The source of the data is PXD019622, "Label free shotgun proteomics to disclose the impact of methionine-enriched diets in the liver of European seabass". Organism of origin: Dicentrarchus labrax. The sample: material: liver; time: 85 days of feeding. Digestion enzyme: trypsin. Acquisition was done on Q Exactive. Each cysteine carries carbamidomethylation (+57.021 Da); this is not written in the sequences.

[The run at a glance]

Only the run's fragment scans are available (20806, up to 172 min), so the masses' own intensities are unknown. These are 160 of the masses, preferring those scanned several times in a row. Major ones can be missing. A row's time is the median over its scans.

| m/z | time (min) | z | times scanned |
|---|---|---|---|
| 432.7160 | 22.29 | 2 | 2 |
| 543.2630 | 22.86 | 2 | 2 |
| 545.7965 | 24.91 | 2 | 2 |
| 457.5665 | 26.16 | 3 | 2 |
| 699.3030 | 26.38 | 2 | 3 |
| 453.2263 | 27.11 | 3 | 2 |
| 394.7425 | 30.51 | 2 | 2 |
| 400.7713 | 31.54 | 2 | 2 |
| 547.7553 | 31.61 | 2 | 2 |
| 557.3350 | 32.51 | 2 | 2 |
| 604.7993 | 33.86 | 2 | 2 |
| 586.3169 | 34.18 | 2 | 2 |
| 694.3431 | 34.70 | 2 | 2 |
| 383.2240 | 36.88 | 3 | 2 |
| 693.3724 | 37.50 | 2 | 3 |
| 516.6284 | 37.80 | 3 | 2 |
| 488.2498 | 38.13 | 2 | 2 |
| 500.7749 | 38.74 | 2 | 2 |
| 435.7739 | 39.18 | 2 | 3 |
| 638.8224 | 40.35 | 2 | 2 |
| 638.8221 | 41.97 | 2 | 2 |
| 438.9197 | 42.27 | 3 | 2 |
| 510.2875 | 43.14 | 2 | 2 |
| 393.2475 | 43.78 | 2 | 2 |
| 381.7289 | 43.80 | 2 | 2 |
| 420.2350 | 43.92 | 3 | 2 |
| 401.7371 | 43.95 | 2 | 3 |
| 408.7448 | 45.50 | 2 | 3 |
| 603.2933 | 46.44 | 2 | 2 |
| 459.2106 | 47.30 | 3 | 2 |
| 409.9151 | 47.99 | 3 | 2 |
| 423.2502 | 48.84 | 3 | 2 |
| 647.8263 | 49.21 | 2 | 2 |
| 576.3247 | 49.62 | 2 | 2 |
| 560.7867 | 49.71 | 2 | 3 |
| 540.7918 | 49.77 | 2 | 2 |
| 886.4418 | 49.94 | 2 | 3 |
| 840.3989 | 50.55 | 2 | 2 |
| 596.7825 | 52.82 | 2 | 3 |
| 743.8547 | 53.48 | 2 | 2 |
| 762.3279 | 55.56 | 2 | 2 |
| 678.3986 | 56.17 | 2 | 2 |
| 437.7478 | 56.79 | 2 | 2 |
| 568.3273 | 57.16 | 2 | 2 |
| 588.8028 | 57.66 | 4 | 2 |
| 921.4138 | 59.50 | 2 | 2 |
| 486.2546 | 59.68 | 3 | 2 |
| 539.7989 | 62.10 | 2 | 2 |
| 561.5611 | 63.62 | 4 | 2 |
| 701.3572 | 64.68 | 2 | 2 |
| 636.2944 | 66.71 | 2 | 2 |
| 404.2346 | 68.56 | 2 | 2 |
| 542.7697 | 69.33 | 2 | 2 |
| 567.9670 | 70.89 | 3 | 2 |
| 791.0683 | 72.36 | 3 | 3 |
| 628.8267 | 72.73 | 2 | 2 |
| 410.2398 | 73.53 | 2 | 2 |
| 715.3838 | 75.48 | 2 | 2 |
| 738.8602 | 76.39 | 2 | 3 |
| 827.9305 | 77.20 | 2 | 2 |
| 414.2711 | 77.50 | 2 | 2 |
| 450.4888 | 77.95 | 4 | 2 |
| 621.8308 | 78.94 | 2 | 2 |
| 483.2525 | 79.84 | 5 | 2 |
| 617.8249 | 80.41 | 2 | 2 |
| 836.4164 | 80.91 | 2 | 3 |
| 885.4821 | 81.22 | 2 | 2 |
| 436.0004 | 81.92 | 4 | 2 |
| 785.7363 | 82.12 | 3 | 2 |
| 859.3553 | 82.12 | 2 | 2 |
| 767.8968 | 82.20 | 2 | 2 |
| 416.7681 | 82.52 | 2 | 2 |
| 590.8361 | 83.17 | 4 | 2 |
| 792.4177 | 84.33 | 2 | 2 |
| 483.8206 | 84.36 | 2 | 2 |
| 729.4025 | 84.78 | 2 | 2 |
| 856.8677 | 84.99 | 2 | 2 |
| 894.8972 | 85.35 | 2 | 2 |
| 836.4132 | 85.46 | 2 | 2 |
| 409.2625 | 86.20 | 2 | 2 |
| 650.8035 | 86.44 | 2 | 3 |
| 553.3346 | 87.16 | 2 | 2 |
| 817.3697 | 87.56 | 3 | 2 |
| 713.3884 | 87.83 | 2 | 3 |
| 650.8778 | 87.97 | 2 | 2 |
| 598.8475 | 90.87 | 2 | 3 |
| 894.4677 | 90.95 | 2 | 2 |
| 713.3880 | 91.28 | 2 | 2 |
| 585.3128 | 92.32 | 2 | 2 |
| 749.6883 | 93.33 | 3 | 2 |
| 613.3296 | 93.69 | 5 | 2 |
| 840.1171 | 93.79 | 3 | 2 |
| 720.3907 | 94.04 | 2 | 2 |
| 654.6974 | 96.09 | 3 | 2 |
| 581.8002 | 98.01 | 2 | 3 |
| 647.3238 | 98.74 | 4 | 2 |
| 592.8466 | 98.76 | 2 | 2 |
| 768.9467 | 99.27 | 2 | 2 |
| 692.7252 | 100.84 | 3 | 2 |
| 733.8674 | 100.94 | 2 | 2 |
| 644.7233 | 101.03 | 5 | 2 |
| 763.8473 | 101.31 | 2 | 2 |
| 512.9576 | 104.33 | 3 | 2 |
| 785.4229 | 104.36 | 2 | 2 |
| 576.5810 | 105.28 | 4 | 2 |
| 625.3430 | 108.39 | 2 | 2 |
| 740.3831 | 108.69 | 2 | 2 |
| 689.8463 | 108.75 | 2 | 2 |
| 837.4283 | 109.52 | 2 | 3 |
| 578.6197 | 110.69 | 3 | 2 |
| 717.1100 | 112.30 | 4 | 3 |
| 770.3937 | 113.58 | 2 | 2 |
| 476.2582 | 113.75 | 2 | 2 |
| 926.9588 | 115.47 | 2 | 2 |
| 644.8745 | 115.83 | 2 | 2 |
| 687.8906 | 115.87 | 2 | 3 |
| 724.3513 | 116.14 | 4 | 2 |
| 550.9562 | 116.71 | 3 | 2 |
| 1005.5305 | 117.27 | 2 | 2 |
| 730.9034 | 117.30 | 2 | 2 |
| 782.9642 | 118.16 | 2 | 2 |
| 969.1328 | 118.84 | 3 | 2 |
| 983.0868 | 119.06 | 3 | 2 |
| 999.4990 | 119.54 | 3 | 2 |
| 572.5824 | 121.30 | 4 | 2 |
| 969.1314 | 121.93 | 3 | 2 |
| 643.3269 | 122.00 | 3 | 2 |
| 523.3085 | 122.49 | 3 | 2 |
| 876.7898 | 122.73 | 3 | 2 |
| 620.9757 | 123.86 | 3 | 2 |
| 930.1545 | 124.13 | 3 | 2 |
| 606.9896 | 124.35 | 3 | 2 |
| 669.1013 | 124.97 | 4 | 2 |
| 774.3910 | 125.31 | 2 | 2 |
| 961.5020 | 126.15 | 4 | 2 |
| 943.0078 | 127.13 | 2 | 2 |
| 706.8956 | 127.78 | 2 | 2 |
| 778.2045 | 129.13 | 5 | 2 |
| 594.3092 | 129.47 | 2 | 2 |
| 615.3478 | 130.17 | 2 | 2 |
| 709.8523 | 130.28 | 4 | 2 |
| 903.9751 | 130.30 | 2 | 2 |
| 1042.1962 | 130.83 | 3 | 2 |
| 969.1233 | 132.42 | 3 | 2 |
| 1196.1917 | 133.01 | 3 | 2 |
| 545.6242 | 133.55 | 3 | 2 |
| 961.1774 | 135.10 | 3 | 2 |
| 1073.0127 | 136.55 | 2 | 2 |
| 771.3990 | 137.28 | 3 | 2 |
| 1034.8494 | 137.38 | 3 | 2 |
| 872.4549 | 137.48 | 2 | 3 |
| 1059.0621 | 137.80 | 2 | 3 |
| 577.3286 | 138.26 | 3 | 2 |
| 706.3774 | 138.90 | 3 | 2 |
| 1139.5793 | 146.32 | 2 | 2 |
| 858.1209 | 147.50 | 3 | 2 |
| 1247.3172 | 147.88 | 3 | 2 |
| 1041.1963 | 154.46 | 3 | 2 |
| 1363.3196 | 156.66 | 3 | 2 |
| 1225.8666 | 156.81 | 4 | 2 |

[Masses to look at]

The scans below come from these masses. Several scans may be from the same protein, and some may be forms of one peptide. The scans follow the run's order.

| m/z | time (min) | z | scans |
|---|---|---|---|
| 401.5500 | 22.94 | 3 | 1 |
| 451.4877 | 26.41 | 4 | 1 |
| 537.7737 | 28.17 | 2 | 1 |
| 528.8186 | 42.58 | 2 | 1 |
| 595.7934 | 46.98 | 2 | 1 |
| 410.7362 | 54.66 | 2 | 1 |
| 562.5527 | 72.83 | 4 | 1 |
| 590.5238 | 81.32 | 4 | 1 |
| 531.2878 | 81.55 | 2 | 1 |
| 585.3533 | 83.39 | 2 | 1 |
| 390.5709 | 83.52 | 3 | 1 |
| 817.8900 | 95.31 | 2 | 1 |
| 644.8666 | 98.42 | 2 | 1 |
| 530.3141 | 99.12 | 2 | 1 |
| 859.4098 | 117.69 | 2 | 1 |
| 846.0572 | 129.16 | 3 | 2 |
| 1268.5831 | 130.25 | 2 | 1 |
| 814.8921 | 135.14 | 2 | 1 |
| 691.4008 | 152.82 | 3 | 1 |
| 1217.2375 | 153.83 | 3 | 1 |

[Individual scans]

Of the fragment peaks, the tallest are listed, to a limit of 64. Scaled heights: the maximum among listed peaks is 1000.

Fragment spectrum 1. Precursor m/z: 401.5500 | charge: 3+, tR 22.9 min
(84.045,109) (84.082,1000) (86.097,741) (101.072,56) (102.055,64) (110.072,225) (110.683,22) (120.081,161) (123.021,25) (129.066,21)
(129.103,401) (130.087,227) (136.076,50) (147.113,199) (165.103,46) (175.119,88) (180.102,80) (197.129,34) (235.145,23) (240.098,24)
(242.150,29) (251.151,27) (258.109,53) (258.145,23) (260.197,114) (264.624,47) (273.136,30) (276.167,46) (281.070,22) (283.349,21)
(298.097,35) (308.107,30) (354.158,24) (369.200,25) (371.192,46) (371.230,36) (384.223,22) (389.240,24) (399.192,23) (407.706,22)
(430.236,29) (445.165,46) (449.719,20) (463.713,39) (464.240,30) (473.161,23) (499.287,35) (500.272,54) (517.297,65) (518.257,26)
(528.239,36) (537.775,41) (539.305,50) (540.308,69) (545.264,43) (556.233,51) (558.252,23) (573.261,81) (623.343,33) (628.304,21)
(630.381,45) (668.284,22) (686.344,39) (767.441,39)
Fragment annotation: 147.113: y1 | 260.197: y2 | 389.240: y3 | 517.297: y4 | 630.381: y5 | 767.441: y6 | 384.223: y6 2+ | 464.240: y7 2+ | 537.775: y8 2+ | 573.261: b4 | 686.344: b5 | 407.706: b6 2+ | 129.103: y1-H2O | 130.087: y1-NH3 | 371.230: y3-H2O | 499.287: y4-H2O | 500.272: y4-NH3 | 556.233: b4-NH3 | 399.192: b6-NH3 2+ | 463.713: b7-NH3 2+ | 545.264: a4 | 240.098: QE-H2O internal | 242.150: IQ internal | 251.151: HI internal | 258.109: QE internal | 298.097: CH internal | 308.107: FC internal | 371.192: IQE internal | 445.165: FCH internal | 558.252: FCHI internal | 84.045: immonium E-H2O | 84.082: immonium K-NH3 | 86.097: immonium L/I | 101.072: immonium Q | 102.055: immonium E | 110.072: immonium H | 120.081: immonium F
Best hit: KFCHIQELK
Match probability: 99%

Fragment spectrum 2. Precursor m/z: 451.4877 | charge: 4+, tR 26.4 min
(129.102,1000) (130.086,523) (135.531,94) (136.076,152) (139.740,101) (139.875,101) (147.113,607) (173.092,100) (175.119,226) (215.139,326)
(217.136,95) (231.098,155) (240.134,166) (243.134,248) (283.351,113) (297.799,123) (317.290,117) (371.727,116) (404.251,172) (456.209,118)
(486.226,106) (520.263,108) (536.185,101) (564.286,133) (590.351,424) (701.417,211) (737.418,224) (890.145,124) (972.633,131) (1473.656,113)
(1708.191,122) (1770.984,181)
Fragment annotation: 147.113: y1 | 404.251: y4 | 590.351: y6 | 737.418: y7 | 243.134: b2 | 129.102: y1-H2O | 130.086: y1-NH3 | 215.139: a2
Best hit: IEEEKGKDHFSVSGLK
Match probability: 90%

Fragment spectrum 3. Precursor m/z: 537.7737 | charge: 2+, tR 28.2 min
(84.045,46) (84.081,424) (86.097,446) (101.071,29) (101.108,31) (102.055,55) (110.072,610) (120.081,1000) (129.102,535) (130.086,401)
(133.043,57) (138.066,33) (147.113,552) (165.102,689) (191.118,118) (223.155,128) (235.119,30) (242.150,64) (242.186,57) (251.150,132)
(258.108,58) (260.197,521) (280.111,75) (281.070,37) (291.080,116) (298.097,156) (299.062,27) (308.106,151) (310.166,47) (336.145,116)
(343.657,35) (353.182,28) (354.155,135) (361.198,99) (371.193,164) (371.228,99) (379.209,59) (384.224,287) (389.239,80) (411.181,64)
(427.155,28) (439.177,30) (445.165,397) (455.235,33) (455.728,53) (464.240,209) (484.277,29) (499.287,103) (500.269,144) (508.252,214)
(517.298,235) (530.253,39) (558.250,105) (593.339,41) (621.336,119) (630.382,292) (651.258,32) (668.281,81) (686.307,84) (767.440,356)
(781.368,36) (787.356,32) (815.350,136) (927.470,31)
Relative to scan 1, this peptide measures about 128.10 Da lighter. Shared peaks include scan 1's y1, y2, y3, y4, y5, y6, y6 2+ and y7 2+. Moved by the same mass, divided by the ion's charge: scan 1's b4 to 445.165 (b3 here), b5 to 558.250 (b4 here), b6 2+ to 343.657 (b5 2+ here).
Fragment annotation: 147.113: y1 | 260.197: y2 | 389.239: y3 | 517.298: y4 | 630.382: y5 | 767.440: y6 | 384.224: y6 2+ | 927.470: y7 | 464.240: y7 2+ | 308.106: b2 | 445.165: b3 | 558.250: b4 | 686.307: b5 | 343.657: b5 2+ | 815.350: b6 | 129.102: y1-H2O | 130.086: y1-NH3 | 242.186: y2-H2O | 371.228: y3-H2O | 499.287: y4-H2O | 500.269: y4-NH3 | 455.235: y7-H2O 2+ | 455.728: y7-NH3 2+ | 427.155: b3-H2O | 280.111: a2 | 530.253: a4 | 787.356: a6 | 223.155: HI-CO internal | 242.150: IQ internal | 251.150: HI internal | 258.108: QE internal | 298.097: CH internal | 353.182: IQE-H2O internal | 371.193: IQE internal | 379.209: HIQ internal | 411.181: CHI internal | 484.277: IQEL internal | 508.252: HIQE internal | 84.045: immonium E-H2O | 84.081: immonium K-NH3 | 86.097: immonium L/I | 101.071: immonium Q | 101.108: immonium K | 102.055: immonium E | 110.072: immonium H | 120.081: immonium F | 133.043: immonium C(cam)
Best hit: FCHIQELK
Match probability: 99%

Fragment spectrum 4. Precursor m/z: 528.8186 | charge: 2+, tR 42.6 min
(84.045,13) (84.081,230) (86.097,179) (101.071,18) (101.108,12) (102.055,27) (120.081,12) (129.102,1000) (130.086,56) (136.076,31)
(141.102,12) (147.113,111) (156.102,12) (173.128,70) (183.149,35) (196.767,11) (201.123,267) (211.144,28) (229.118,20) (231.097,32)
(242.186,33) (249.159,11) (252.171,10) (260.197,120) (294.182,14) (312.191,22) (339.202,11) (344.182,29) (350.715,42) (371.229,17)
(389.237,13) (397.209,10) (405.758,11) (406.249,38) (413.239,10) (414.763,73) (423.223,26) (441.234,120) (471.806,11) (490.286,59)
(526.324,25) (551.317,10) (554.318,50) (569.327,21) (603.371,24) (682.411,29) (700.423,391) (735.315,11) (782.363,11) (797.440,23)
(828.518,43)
Fragment annotation: 147.113: y1 | 260.197: y2 | 389.237: y3 | 490.286: y4 | 603.371: y5 | 700.423: y6 | 350.715: y6 2+ | 828.518: y7 | 414.763: y7 2+ | 229.118: b2 | 797.440: b7 | 129.102: y1-H2O | 130.086: y1-NH3 | 242.186: y2-H2O | 371.229: y3-H2O | 682.411: y6-H2O | 405.758: y7-H2O 2+ | 406.249: y7-NH3 2+ | 339.202: b3-H2O | 201.123: a2 | 183.149: PI-CO internal | 211.144: PI internal | 231.097: TE internal | 294.182: PIT-H2O internal | 312.191: PIT internal | 344.182: ITE internal | 441.234: PITE internal | 554.318: PITEI internal | 84.045: immonium E-H2O | 84.081: immonium K-NH3 | 86.097: immonium L/I | 101.108: immonium K | 102.055: immonium E
Best hit: DIKPITEIK
Match probability: 99%

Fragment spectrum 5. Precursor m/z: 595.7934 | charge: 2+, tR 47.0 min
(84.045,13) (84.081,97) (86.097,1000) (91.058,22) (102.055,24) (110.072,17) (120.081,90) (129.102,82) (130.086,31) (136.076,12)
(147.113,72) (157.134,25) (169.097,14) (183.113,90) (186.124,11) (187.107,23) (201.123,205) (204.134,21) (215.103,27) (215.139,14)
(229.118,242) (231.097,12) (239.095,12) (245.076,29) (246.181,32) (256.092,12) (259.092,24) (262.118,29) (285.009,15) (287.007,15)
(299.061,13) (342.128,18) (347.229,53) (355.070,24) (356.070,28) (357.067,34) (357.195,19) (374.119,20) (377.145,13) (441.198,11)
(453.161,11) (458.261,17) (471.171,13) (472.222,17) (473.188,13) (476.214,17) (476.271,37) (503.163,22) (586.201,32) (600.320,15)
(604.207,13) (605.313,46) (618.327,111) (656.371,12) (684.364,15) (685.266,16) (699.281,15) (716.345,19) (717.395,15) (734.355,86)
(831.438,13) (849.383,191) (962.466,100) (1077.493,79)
Fragment annotation: 147.113: y1 | 246.181: y2 | 347.229: y3 | 476.271: y4 | 605.313: y5 | 734.355: y6 | 849.383: y7 | 962.466: y8 | 1077.493: y9 | 229.118: b2 | 129.102: y1-H2O | 130.086: y1-NH3 | 458.261: y4-H2O | 716.345: y6-H2O | 201.123: a2 | 231.097: ET internal | 245.076: DE internal | 259.092: EE internal | 374.119: DEE internal | 473.188: DIDE internal | 503.163: DEEE internal | 84.045: immonium E-H2O | 84.081: immonium K-NH3 | 86.097: immonium L/I | 102.055: immonium E
Best hit: IDIDEEETVK
Match probability: 99%

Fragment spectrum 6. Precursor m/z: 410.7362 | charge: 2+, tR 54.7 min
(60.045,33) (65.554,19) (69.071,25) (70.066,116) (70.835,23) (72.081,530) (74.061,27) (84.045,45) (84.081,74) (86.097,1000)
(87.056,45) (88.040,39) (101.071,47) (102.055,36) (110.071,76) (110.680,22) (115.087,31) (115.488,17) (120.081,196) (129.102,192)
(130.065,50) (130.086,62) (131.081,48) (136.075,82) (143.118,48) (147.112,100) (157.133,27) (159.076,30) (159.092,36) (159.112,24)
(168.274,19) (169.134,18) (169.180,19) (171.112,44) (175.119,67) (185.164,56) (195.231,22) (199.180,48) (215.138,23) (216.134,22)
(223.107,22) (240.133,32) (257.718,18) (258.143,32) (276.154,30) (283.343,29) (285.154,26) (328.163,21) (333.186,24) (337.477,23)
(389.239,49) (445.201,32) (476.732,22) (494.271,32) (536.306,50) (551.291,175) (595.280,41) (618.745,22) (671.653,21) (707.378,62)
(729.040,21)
Fragment annotation: none made
Best hit: unknown

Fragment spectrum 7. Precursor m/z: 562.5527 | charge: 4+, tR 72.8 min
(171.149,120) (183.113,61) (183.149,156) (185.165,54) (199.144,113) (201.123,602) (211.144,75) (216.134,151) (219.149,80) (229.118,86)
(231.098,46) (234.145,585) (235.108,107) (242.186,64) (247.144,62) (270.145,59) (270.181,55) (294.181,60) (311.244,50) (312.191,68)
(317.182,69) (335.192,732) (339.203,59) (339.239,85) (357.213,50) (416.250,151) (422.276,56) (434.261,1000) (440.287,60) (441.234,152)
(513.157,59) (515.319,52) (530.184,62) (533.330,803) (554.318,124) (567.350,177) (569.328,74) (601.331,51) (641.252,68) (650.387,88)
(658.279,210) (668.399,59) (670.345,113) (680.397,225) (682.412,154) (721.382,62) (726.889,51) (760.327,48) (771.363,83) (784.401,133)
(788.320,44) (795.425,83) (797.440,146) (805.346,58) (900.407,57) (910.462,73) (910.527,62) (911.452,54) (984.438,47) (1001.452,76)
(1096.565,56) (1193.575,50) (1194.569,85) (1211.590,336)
Fragment annotation: 234.145: y2 | 335.192: y3 | 434.261: y4 | 533.330: y5 | 680.397: y6 | 795.425: y7 | 229.118: b2 | 357.213: b3 | 567.350: b5 | 668.399: b6 | 797.440: b7 | 910.527: b8 | 726.889: b13 2+ | 784.401: b14 2+ | 216.134: y2-H2O | 317.182: y3-H2O | 416.250: y4-H2O | 515.319: y5-H2O | 339.203: b3-H2O | 650.387: b6-H2O | 201.123: a2 | 171.149: VV-CO internal | 183.149: PI-CO internal | 199.144: VV internal | 211.144: PI internal | 219.149: FV-CO internal | 231.098: TE internal | 242.186: IK internal | 247.144: FV internal | 294.181: PIT-H2O internal | 312.191: PIT internal | 339.239: IKP internal | 440.287: KPIT internal | 441.234: PITE internal | 554.318: PITEI internal | 682.412: PITEIK internal
Best hit: DIKPITEIKQN(deam)GNDFVVTSK
Match probability: 80%
Could also be: DIKPITEIKQNGN(deam)DFVVTSK 15%

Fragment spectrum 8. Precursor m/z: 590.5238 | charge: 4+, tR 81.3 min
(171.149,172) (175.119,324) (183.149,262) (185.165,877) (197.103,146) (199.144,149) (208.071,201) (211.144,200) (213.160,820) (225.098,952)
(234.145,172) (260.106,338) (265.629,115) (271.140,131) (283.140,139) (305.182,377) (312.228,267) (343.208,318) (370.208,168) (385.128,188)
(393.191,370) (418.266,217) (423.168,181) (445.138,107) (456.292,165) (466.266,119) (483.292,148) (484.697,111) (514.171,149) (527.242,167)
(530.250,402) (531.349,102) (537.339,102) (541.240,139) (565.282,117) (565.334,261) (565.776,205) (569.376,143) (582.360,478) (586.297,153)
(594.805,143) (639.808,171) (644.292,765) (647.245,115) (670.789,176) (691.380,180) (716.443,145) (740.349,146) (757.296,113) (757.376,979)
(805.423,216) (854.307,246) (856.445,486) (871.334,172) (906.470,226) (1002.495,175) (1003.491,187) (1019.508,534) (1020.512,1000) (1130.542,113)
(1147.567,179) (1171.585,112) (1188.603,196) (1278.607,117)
Fragment annotation: 175.119: y1 | 393.191: y3 | 530.250: y4 | 265.629: y4 2+ | 644.292: y5 | 757.376: y6 | 856.445: y7 | 1019.508: y8 | 1147.567: y9 | 1278.607: y10 | 639.808: y10 2+ | 225.098: b2 | 385.128: b3 | 514.171: b4 | 757.296: b6 | 871.334: b7 | 484.697: b8 2+ | 541.240: b9 2+ | 670.789: b11 2+ | 740.349: y6-NH3 | 1130.542: y9-NH3 | 565.282: y9-H2O 2+ | 565.776: y9-NH3 2+ | 854.307: b7-NH3 | 183.149: PL-CO internal | 185.165: VL-CO internal | 211.144: PL internal | 213.160: VL internal | 260.106: MQ internal | 423.168: MQY internal
Best hit: SHCEKDNPLMQYVLNHSMR
Match probability: 99%

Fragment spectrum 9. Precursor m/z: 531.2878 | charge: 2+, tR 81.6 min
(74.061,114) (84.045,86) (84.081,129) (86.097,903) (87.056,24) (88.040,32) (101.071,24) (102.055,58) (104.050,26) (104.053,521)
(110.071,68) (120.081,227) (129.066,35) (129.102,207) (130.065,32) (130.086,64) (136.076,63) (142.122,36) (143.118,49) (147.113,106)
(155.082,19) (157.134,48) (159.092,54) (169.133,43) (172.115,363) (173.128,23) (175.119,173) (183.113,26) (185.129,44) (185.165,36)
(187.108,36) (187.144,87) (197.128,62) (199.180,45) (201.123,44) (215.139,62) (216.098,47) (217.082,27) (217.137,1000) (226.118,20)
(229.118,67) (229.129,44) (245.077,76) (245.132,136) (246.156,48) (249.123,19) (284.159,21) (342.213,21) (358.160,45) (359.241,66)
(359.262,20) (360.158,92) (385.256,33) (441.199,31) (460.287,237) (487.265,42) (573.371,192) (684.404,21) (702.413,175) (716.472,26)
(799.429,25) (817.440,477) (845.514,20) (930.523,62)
Fragment annotation: 175.119: y1 | 246.156: y2 | 359.241: y3 | 460.287: y4 | 573.371: y5 | 702.413: y6 | 817.440: y7 | 930.523: y8 | 245.132: b2 | 360.158: b3 | 229.129: y2-NH3 | 342.213: y3-NH3 | 684.404: y6-H2O | 799.429: y7-H2O | 217.137: a2 | 157.134: LA-CO internal | 185.129: LA internal | 187.144: LT-CO internal | 197.128: LT-H2O internal | 201.123: LD-CO internal | 215.139: LT internal | 217.082: DE-CO internal | 229.118: LD internal | 245.077: DE internal | 358.160: LDE internal | 74.061: immonium T | 84.045: immonium E-H2O | 86.097: immonium L/I | 88.040: immonium D | 102.055: immonium E | 104.053: immonium M
Best hit: MLDELTLAR
Match probability: 99%

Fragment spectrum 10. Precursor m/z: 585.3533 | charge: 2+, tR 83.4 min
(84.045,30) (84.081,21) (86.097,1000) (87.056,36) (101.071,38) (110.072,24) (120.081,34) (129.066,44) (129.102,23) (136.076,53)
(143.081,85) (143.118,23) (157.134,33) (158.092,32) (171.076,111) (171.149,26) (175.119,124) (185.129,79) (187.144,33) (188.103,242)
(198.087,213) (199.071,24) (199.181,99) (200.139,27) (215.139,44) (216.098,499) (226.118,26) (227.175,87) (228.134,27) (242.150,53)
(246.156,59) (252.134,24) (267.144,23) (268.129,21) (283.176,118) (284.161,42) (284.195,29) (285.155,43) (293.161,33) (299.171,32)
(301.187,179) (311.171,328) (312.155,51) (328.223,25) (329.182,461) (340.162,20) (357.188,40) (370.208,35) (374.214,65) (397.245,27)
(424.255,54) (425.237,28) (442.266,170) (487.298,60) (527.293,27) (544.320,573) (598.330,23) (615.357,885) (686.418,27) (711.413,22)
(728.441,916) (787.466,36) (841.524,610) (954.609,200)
Fragment annotation: 175.119: y1 | 246.156: y2 | 374.214: y3 | 487.298: y4 | 544.320: y5 | 615.357: y6 | 728.441: y7 | 841.524: y8 | 954.609: y9 | 216.098: b2 | 329.182: b3 | 442.266: b4 | 158.092: y1-NH3 | 357.188: y3-NH3 | 527.293: y5-NH3 | 598.330: y6-NH3 | 711.413: y7-NH3 | 198.087: b2-H2O | 199.071: b2-NH3 | 311.171: b3-H2O | 312.155: b3-NH3 | 424.255: b4-H2O | 425.237: b4-NH3 | 87.056: a1 | 188.103: a2 | 301.187: a3 | 129.066: AG internal | 157.134: IA-CO internal | 185.129: IA internal | 187.144: TL-CO internal | 199.181: LL-CO internal | 215.139: TL internal | 227.175: LL internal | 242.150: LQ internal | 299.171: GLQ internal | 328.223: TLL internal | 370.208: AGLQ internal | 84.045: immonium Q-NH3 | 86.097: immonium L/I | 101.071: immonium Q
Best hit: NTLLIAGLQAR
Match probability: 99%

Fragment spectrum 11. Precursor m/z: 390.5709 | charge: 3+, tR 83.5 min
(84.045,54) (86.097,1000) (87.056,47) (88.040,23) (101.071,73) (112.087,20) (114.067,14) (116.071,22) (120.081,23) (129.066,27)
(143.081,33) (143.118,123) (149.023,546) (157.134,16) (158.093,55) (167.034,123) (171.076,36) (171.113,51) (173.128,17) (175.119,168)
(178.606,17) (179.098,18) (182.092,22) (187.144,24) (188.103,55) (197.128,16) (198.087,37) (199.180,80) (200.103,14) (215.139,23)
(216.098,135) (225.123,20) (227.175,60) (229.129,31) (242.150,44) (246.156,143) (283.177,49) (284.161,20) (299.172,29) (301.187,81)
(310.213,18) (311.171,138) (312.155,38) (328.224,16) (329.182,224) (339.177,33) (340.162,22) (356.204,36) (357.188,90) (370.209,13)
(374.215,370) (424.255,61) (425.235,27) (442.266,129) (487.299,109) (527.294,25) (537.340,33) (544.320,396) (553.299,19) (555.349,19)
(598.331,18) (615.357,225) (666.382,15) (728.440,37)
The same neutral mass as scan 10, at another charge and at about the same time. Shared peaks include scan 10's b4, y1, y2, y3, y4, y5, y6 and y7.
Fragment annotation: 175.119: y1 | 246.156: y2 | 374.215: y3 | 487.299: y4 | 544.320: y5 | 615.357: y6 | 728.440: y7 | 216.098: b2 | 329.182: b3 | 442.266: b4 | 555.349: b5 | 158.093: y1-NH3 | 229.129: y2-NH3 | 356.204: y3-H2O | 357.188: y3-NH3 | 179.098: y3-NH3 2+ | 527.294: y5-NH3 | 598.331: y6-NH3 | 198.087: b2-H2O | 311.171: b3-H2O | 312.155: b3-NH3 | 424.255: b4-H2O | 425.235: b4-NH3 | 537.340: b5-H2O | 666.382: b7-NH3 | 87.056: a1 | 188.103: a2 | 301.187: a3 | 129.066: AG internal | 143.118: GL-CO internal | 171.113: GL internal | 187.144: TL-CO internal | 197.128: TL-H2O internal | 199.180: LL-CO internal | 200.103: QA internal | 215.139: TL internal | 227.175: LL internal | 242.150: LQ internal | 299.172: GLQ internal | 310.213: TLL-H2O internal | 328.224: TLL internal | 370.209: AGLQ internal | 84.045: immonium Q-NH3 | 86.097: immonium L/I | 101.071: immonium Q | 112.087: immonium R-NH3
Best hit: NTLLIAGLQAR
Match probability: 99%

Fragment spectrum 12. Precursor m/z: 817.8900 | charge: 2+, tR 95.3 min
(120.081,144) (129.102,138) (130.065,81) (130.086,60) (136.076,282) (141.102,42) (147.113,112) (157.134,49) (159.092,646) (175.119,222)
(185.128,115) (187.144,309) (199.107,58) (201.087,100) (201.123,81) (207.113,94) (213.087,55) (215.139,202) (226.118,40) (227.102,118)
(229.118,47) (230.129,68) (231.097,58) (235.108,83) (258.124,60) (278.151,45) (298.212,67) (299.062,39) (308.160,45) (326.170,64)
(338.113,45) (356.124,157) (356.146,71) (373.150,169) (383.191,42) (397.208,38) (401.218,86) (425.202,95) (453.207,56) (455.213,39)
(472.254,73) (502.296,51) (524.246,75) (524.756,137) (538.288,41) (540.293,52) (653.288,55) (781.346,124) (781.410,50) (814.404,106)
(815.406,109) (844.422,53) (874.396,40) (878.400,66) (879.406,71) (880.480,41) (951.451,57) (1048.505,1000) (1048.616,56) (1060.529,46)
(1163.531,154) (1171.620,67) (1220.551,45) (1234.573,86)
Fragment annotation: 175.119: y1 | 453.207: y3 | 524.246: y4 | 653.288: y5 | 781.346: y6 | 951.451: y8 | 1048.505: y9 | 524.756: y9 2+ | 1163.531: y10 | 1234.573: y11 | 215.139: b2 | 401.218: b3 | 472.254: b4 | 187.144: a2 | 201.087: EA internal | 207.113: AY-CO internal | 213.087: DP internal | 230.129: WA-CO internal | 235.108: AY internal | 258.124: WA internal | 373.150: WAD internal | 383.191: DPGI internal | 136.076: immonium Y | 159.092: immonium W
Best hit: TLWADPGIQEAYDR
Match probability: 90%

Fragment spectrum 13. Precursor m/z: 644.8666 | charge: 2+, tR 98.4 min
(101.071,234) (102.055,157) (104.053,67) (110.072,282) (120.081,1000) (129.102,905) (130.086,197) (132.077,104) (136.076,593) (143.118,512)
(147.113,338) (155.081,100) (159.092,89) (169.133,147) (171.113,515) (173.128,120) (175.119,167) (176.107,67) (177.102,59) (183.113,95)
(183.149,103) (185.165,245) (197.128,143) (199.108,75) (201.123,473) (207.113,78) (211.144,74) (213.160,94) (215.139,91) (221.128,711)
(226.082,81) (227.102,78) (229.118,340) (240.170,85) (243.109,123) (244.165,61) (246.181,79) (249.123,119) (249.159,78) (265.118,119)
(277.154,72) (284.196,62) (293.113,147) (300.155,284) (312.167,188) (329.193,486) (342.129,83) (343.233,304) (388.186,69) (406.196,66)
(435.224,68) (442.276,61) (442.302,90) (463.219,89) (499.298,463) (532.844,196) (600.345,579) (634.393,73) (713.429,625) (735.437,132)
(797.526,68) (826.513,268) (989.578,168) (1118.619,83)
Fragment annotation: 175.119: y1 | 329.193: y3 | 442.276: y4 | 499.298: y5 | 600.345: y6 | 713.429: y7 | 826.513: y8 | 989.578: y9 | 1118.619: y10 | 171.113: b2 | 300.155: b3 | 463.219: b4 | 312.167: y3-NH3 | 143.118: a2 | 435.224: a4 | 388.186: EYL-H2O internal | 406.196: EYL internal | 102.055: immonium E | 136.076: immonium Y
Best hit: AVEYLLTGIPGR
Match probability: 99%

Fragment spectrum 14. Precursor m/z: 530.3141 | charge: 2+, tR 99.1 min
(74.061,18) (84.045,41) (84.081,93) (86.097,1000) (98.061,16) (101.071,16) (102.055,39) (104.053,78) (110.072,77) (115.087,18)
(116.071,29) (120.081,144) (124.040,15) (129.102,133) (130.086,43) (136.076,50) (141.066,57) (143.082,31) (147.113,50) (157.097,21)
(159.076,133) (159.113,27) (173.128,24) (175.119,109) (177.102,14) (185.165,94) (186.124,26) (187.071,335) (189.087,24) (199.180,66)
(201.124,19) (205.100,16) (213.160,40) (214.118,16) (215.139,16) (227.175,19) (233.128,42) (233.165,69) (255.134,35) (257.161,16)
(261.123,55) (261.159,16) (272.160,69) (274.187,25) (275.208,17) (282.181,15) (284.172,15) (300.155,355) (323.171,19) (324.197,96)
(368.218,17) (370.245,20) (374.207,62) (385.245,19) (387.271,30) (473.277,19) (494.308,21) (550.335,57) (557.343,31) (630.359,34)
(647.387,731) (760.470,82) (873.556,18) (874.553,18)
Fragment annotation: 175.119: y1 | 274.187: y2 | 387.271: y3 | 550.335: y4 | 647.387: y5 | 324.197: y5 2+ | 760.470: y6 | 873.556: y7 | 187.071: b2 | 300.155: b3 | 257.161: y2-NH3 | 370.245: y3-NH3 | 630.359: y5-NH3 | 159.076: a2 | 272.160: a3 | 185.165: LV-CO internal | 199.180: LL-CO internal | 213.160: LV internal | 227.175: LL internal | 233.128: PY-CO internal | 261.123: PY internal | 374.207: LPY internal | 473.277: PYLV internal | 84.045: immonium E-H2O | 86.097: immonium L/I | 102.055: immonium E | 136.076: immonium Y | 874.553: y7 13C
Best hit: GELLPYLVR
Match probability: 99%

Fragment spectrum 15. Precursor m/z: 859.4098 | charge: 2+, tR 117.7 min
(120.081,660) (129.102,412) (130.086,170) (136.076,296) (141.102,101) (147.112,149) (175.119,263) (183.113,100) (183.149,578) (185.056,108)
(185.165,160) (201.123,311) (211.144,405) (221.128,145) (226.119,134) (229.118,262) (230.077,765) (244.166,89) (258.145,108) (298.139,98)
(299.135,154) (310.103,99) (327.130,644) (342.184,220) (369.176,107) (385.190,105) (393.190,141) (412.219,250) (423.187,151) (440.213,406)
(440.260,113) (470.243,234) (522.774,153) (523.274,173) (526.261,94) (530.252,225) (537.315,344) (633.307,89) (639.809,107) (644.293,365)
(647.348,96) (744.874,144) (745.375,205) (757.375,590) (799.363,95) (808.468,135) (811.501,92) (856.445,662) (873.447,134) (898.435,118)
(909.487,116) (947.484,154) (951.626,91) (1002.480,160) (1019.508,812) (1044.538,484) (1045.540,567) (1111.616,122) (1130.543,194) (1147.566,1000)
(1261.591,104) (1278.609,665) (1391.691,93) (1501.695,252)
Compared with scan 8, this peptide measures about 641.26 Da lighter. Shared peaks include that scan's y4, y5, y6, y7, y8, y9, y10 and y10 2+. Moved by the same mass: scan 8's b7 to 230.077 (b2 here).
Fragment annotation: 175.119: y1 | 393.190: y3 | 530.252: y4 | 644.293: y5 | 757.375: y6 | 856.445: y7 | 1019.508: y8 | 1147.566: y9 | 1278.609: y10 | 639.809: y10 2+ | 1391.691: y11 | 744.874: y12 2+ | 230.077: b2 | 327.130: b3 | 440.213: b4 | 1002.480: y8-NH3 | 1130.543: y9-NH3 | 1261.591: y10-NH3 | 310.103: b3-NH3 | 423.187: b4-NH3 | 299.135: a3 | 412.219: a4 | 183.149: PL-CO internal | 211.144: PL internal | 342.184: PLM internal | 470.243: PLMQ internal | 633.307: PLMQY internal | 136.076: immonium Y | 745.375: y12 2+ 13C
Best hit: DNPLMQYVLNHSMR
Match probability: 99%

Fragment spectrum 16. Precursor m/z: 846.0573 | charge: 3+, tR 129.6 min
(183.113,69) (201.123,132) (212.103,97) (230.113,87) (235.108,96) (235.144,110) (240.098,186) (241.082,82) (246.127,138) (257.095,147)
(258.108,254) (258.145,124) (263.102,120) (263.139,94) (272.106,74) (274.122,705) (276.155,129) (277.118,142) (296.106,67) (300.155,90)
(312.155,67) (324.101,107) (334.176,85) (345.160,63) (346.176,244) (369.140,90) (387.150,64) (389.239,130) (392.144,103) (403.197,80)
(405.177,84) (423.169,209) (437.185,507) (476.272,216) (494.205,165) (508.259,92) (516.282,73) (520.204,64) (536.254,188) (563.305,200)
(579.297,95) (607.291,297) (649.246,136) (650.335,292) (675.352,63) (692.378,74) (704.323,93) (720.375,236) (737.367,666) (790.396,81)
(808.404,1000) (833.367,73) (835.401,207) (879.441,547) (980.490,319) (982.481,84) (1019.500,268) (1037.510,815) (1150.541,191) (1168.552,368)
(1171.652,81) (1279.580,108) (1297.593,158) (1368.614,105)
Fragment annotation: 276.155: y2 | 389.239: y3 | 476.272: y4 | 563.305: y5 | 650.335: y6 | 737.367: y7 | 808.404: y8 | 879.441: y9 | 980.490: y10 | 1037.510: y11 | 1168.552: y12 | 1297.593: y13 | 274.122: b2 | 437.185: b3 | 536.254: b4 | 607.291: b5 | 720.375: b6 | 835.401: b7 | 1368.614: b11 | 258.145: y2-H2O | 790.396: y8-H2O | 1019.500: y11-H2O | 1150.541: y12-H2O | 1279.580: y13-H2O | 704.323: y14-H2O 2+ | 246.127: a2 | 508.259: a4 | 579.297: a5 | 692.378: a6 | 183.113: SL-H2O internal | 201.123: SL internal | 212.103: GTA-H2O internal | 230.113: GTA internal | 235.108: DF-CO internal | 235.144: YV-CO internal | 240.098: EQ-H2O internal | 258.108: EQ internal | 263.102: DF internal | 263.139: YV internal | 277.118: FE internal | 296.106: CY-CO internal | 300.155: ALD internal | 324.101: CY internal | 334.176: YVA internal | 369.140: EQE-H2O internal | 387.150: EQE internal | 392.144: DFE internal | 405.177: FEQ internal | 423.169: CYV internal | 494.205: CYVA internal | 520.204: DFEQ internal
Best hit: LCYVALDFEQEMGTAASSSSLEK
Match probability: 99%

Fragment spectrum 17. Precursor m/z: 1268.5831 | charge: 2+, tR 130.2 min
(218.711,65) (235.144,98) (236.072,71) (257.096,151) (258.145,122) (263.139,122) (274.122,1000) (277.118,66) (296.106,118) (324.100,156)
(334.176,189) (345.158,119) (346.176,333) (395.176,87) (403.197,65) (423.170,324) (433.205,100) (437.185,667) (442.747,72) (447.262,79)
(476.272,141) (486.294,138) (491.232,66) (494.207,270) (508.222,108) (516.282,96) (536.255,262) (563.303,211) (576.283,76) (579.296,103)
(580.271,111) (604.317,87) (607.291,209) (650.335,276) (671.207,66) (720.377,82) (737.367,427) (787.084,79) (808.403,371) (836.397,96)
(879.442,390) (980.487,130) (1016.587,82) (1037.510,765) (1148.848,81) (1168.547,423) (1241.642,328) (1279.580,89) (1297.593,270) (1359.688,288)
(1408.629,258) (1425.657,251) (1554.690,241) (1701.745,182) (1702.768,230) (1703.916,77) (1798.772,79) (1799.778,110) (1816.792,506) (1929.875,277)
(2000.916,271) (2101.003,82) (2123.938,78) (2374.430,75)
The same neutral mass as scan 16, in a different charge state. Shared peaks include that scan's y6, y7, y8, y9, y10, y11, y12 and y13.
Fragment annotation: 476.272: y4 | 563.303: y5 | 650.335: y6 | 737.367: y7 | 808.403: y8 | 879.442: y9 | 980.487: y10 | 1037.510: y11 | 1168.547: y12 | 1297.593: y13 | 1425.657: y14 | 1554.690: y15 | 1816.792: y17 | 1929.875: y18 | 2000.916: y19 | 274.122: b2 | 437.185: b3 | 536.255: b4 | 607.291: b5 | 720.377: b6 | 258.145: y2-H2O | 1279.580: y13-H2O | 1408.629: y14-NH3 | 1798.772: y17-H2O | 579.296: a5 | 235.144: YV-CO internal | 263.139: YV internal | 277.118: FE internal | 296.106: CY-CO internal | 324.100: CY internal | 334.176: YVA internal | 423.170: CYV internal | 447.262: YVAL internal | 494.207: CYVA internal | 1799.778: y17-H2O 13C
Best hit: LCYVALDFEQEMGTAASSSSLEK
Match probability: 99%

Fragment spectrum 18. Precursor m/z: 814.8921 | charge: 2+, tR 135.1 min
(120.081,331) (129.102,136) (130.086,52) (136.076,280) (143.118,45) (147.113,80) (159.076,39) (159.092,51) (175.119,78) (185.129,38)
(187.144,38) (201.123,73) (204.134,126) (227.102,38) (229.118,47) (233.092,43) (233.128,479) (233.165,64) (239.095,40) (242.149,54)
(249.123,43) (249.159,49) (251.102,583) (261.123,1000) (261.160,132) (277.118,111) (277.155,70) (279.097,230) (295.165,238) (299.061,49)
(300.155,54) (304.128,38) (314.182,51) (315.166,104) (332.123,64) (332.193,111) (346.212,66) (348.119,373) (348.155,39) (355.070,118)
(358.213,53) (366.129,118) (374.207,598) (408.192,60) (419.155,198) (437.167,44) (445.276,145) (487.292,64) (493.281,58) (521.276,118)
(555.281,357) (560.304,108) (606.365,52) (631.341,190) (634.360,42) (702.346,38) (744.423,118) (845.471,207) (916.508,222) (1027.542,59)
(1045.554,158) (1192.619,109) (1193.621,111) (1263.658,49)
Fragment annotation: 147.113: y1 | 204.134: y2 | 332.193: y3 | 445.276: y4 | 560.304: y5 | 631.341: y6 | 744.423: y7 | 845.471: y8 | 916.508: y9 | 1045.554: y10 | 1192.619: y11 | 1263.658: y12 | 279.097: b2 | 366.129: b3 | 437.167: b4 | 129.102: y1-H2O | 130.086: y1-NH3 | 314.182: y3-H2O | 315.166: y3-NH3 | 1027.542: y10-H2O | 348.119: b3-H2O | 419.155: b4-H2O | 251.102: a2 | 159.076: SA internal | 185.129: IA internal | 201.123: DL-CO internal | 229.118: DL internal | 242.149: LQ internal | 249.123: FE-CO internal | 277.118: FE internal | 300.155: IAD internal | 348.155: AFE internal | 120.081: immonium F | 136.076: immonium Y | 1193.621: y11 13C
Best hit: DYSAFEATIADLQGK
Match probability: 99%

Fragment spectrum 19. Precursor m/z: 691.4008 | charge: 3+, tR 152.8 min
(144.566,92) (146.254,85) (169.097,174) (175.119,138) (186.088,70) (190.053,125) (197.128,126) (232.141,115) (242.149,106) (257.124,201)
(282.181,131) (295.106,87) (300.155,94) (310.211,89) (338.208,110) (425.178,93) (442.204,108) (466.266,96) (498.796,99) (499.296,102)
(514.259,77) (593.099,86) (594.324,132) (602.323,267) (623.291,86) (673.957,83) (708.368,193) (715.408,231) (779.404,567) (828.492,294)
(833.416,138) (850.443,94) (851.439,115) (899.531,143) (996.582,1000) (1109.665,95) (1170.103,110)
Fragment annotation: 175.119: y1 | 232.141: y2 | 602.323: y5 | 715.408: y6 | 828.492: y7 | 899.531: y8 | 996.582: y9 | 498.796: y9 2+ | 1109.665: y10 | 338.208: b3 | 466.266: b4 | 594.324: b5 | 708.368: b6 | 779.404: b7 | 850.443: b8 | 833.416: b8-NH3 | 197.128: a2 | 310.211: a3 | 169.097: PA internal | 186.088: NA internal | 242.149: IQ internal | 257.124: QQ internal | 282.181: LPA internal | 300.155: EIG internal | 442.204: QQNA internal | 499.296: y9 2+ 13C
Best hit: (pyro)-QLIQQNAALLPALLQEIGR
Match probability: 99%

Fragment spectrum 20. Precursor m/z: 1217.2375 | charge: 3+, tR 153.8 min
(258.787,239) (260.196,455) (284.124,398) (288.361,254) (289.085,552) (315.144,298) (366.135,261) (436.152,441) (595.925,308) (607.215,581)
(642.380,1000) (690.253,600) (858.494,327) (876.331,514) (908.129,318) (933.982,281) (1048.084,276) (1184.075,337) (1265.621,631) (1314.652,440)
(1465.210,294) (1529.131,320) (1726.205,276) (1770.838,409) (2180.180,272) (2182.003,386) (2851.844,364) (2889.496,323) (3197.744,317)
Fragment annotation: 260.196: y2 | 642.380: y6 | 1314.652: y22 2+ | 289.085: b2 | 436.152: b3 | 607.215: b5 | 690.253: b6-H2O | 876.331: b7-H2O | 284.124: PAD internal
Best hit: (ac)-MDFNGTWQVYAQENYEEFLRAMELPADVIK
Match probability: 60%

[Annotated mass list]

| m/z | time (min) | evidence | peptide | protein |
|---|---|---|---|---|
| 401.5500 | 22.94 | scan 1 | KFCHIQELK | Cytosolic fatty-acid binding proteins domain-containing protein (A0A8C4E9B1) |
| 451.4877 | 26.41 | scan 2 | IEEEKGKDHFSVSGLK | rad23b |
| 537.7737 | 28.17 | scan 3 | FCHIQELK | Cytosolic fatty-acid binding proteins domain-containing protein (A0A8C4E9B1) |
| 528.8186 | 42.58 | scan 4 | DIKPITEIK | Cytosolic fatty-acid binding proteins domain-containing protein (A0A8C4E9B1) |
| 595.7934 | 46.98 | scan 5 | IDIDEEETVK | rad23b |
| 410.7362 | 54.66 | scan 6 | unknown | - |
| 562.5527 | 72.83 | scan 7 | DIKPITEIKQN(deam)GNDFVVTSK (site uncertain) | Cytosolic fatty-acid binding proteins domain-containing protein (A0A8C4E9B1) |
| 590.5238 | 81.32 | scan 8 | SHCEKDNPLMQYVLNHSMR | COMTD1 |
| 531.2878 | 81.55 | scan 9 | MLDELTLAR | krt15 (or a close relative) |
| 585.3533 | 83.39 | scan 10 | NTLLIAGLQAR | Dolichyl-diphosphooligosaccharide--protein glycosyltransferase 48 kDa subunit (A0A8C4GMC9) |
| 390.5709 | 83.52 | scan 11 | NTLLIAGLQAR | Dolichyl-diphosphooligosaccharide--protein glycosyltransferase 48 kDa subunit (A0A8C4GMC9) |
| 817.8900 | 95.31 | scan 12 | TLWADPGIQEAYDR | Guanine nucleotide-binding protein subunit alpha (A0A8P4GNY2) |
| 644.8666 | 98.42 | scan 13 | AVEYLLTGIPGR | rad23b |
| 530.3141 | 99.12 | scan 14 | GELLPYLVR | eif2b3 |
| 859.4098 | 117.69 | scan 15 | DNPLMQYVLNHSMR | COMTD1 |
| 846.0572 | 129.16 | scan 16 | LCYVALDFEQEMGTAASSSSLEK | Actin (Q6YI33) |
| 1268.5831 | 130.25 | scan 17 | LCYVALDFEQEMGTAASSSSLEK | Actin (Q6YI33) |
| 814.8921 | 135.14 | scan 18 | DYSAFEATIADLQGK | krt15 (or a close relative) |
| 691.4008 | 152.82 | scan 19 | (pyro)-QLIQQNAALLPALLQEIGR | rad23b |
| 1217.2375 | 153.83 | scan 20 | (ac)-MDFNGTWQVYAQENYEEFLRAMELPADVIK (uncertain) | Cytosolic fatty-acid binding proteins domain-containing protein (A0A8C4E9B1), if the peptide is right |

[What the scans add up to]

- Scans 1, 3, 4 and 7: 4 peptides of Cytosolic fatty-acid binding proteins domain-containing protein (A0A8C4E9B1). These scans cover residues 68-87 and 130-138 of its 189 residues. Scan 20 may belong here too.
- Scans 2, 5, 13 and 19: 4 peptides of UV excision repair protein RAD23 (rad23b, A0A8C4HTP7). These scans cover residues 15-24, 30-45, 192-203 and 260-278 of its 385 residues.
- Scans 8 and 15: 2 peptides of Catechol-O-methyltransferase domain-containing protein 1 (COMTD1, E6ZHH2). These scans cover residues 40-58 of its 256 residues.
- Scans 9 and 18: 2 peptides of Keratin 15 (krt15, A0A8C4IKQ3). These scans cover residues 152-166 and 215-223 of its 445 residues.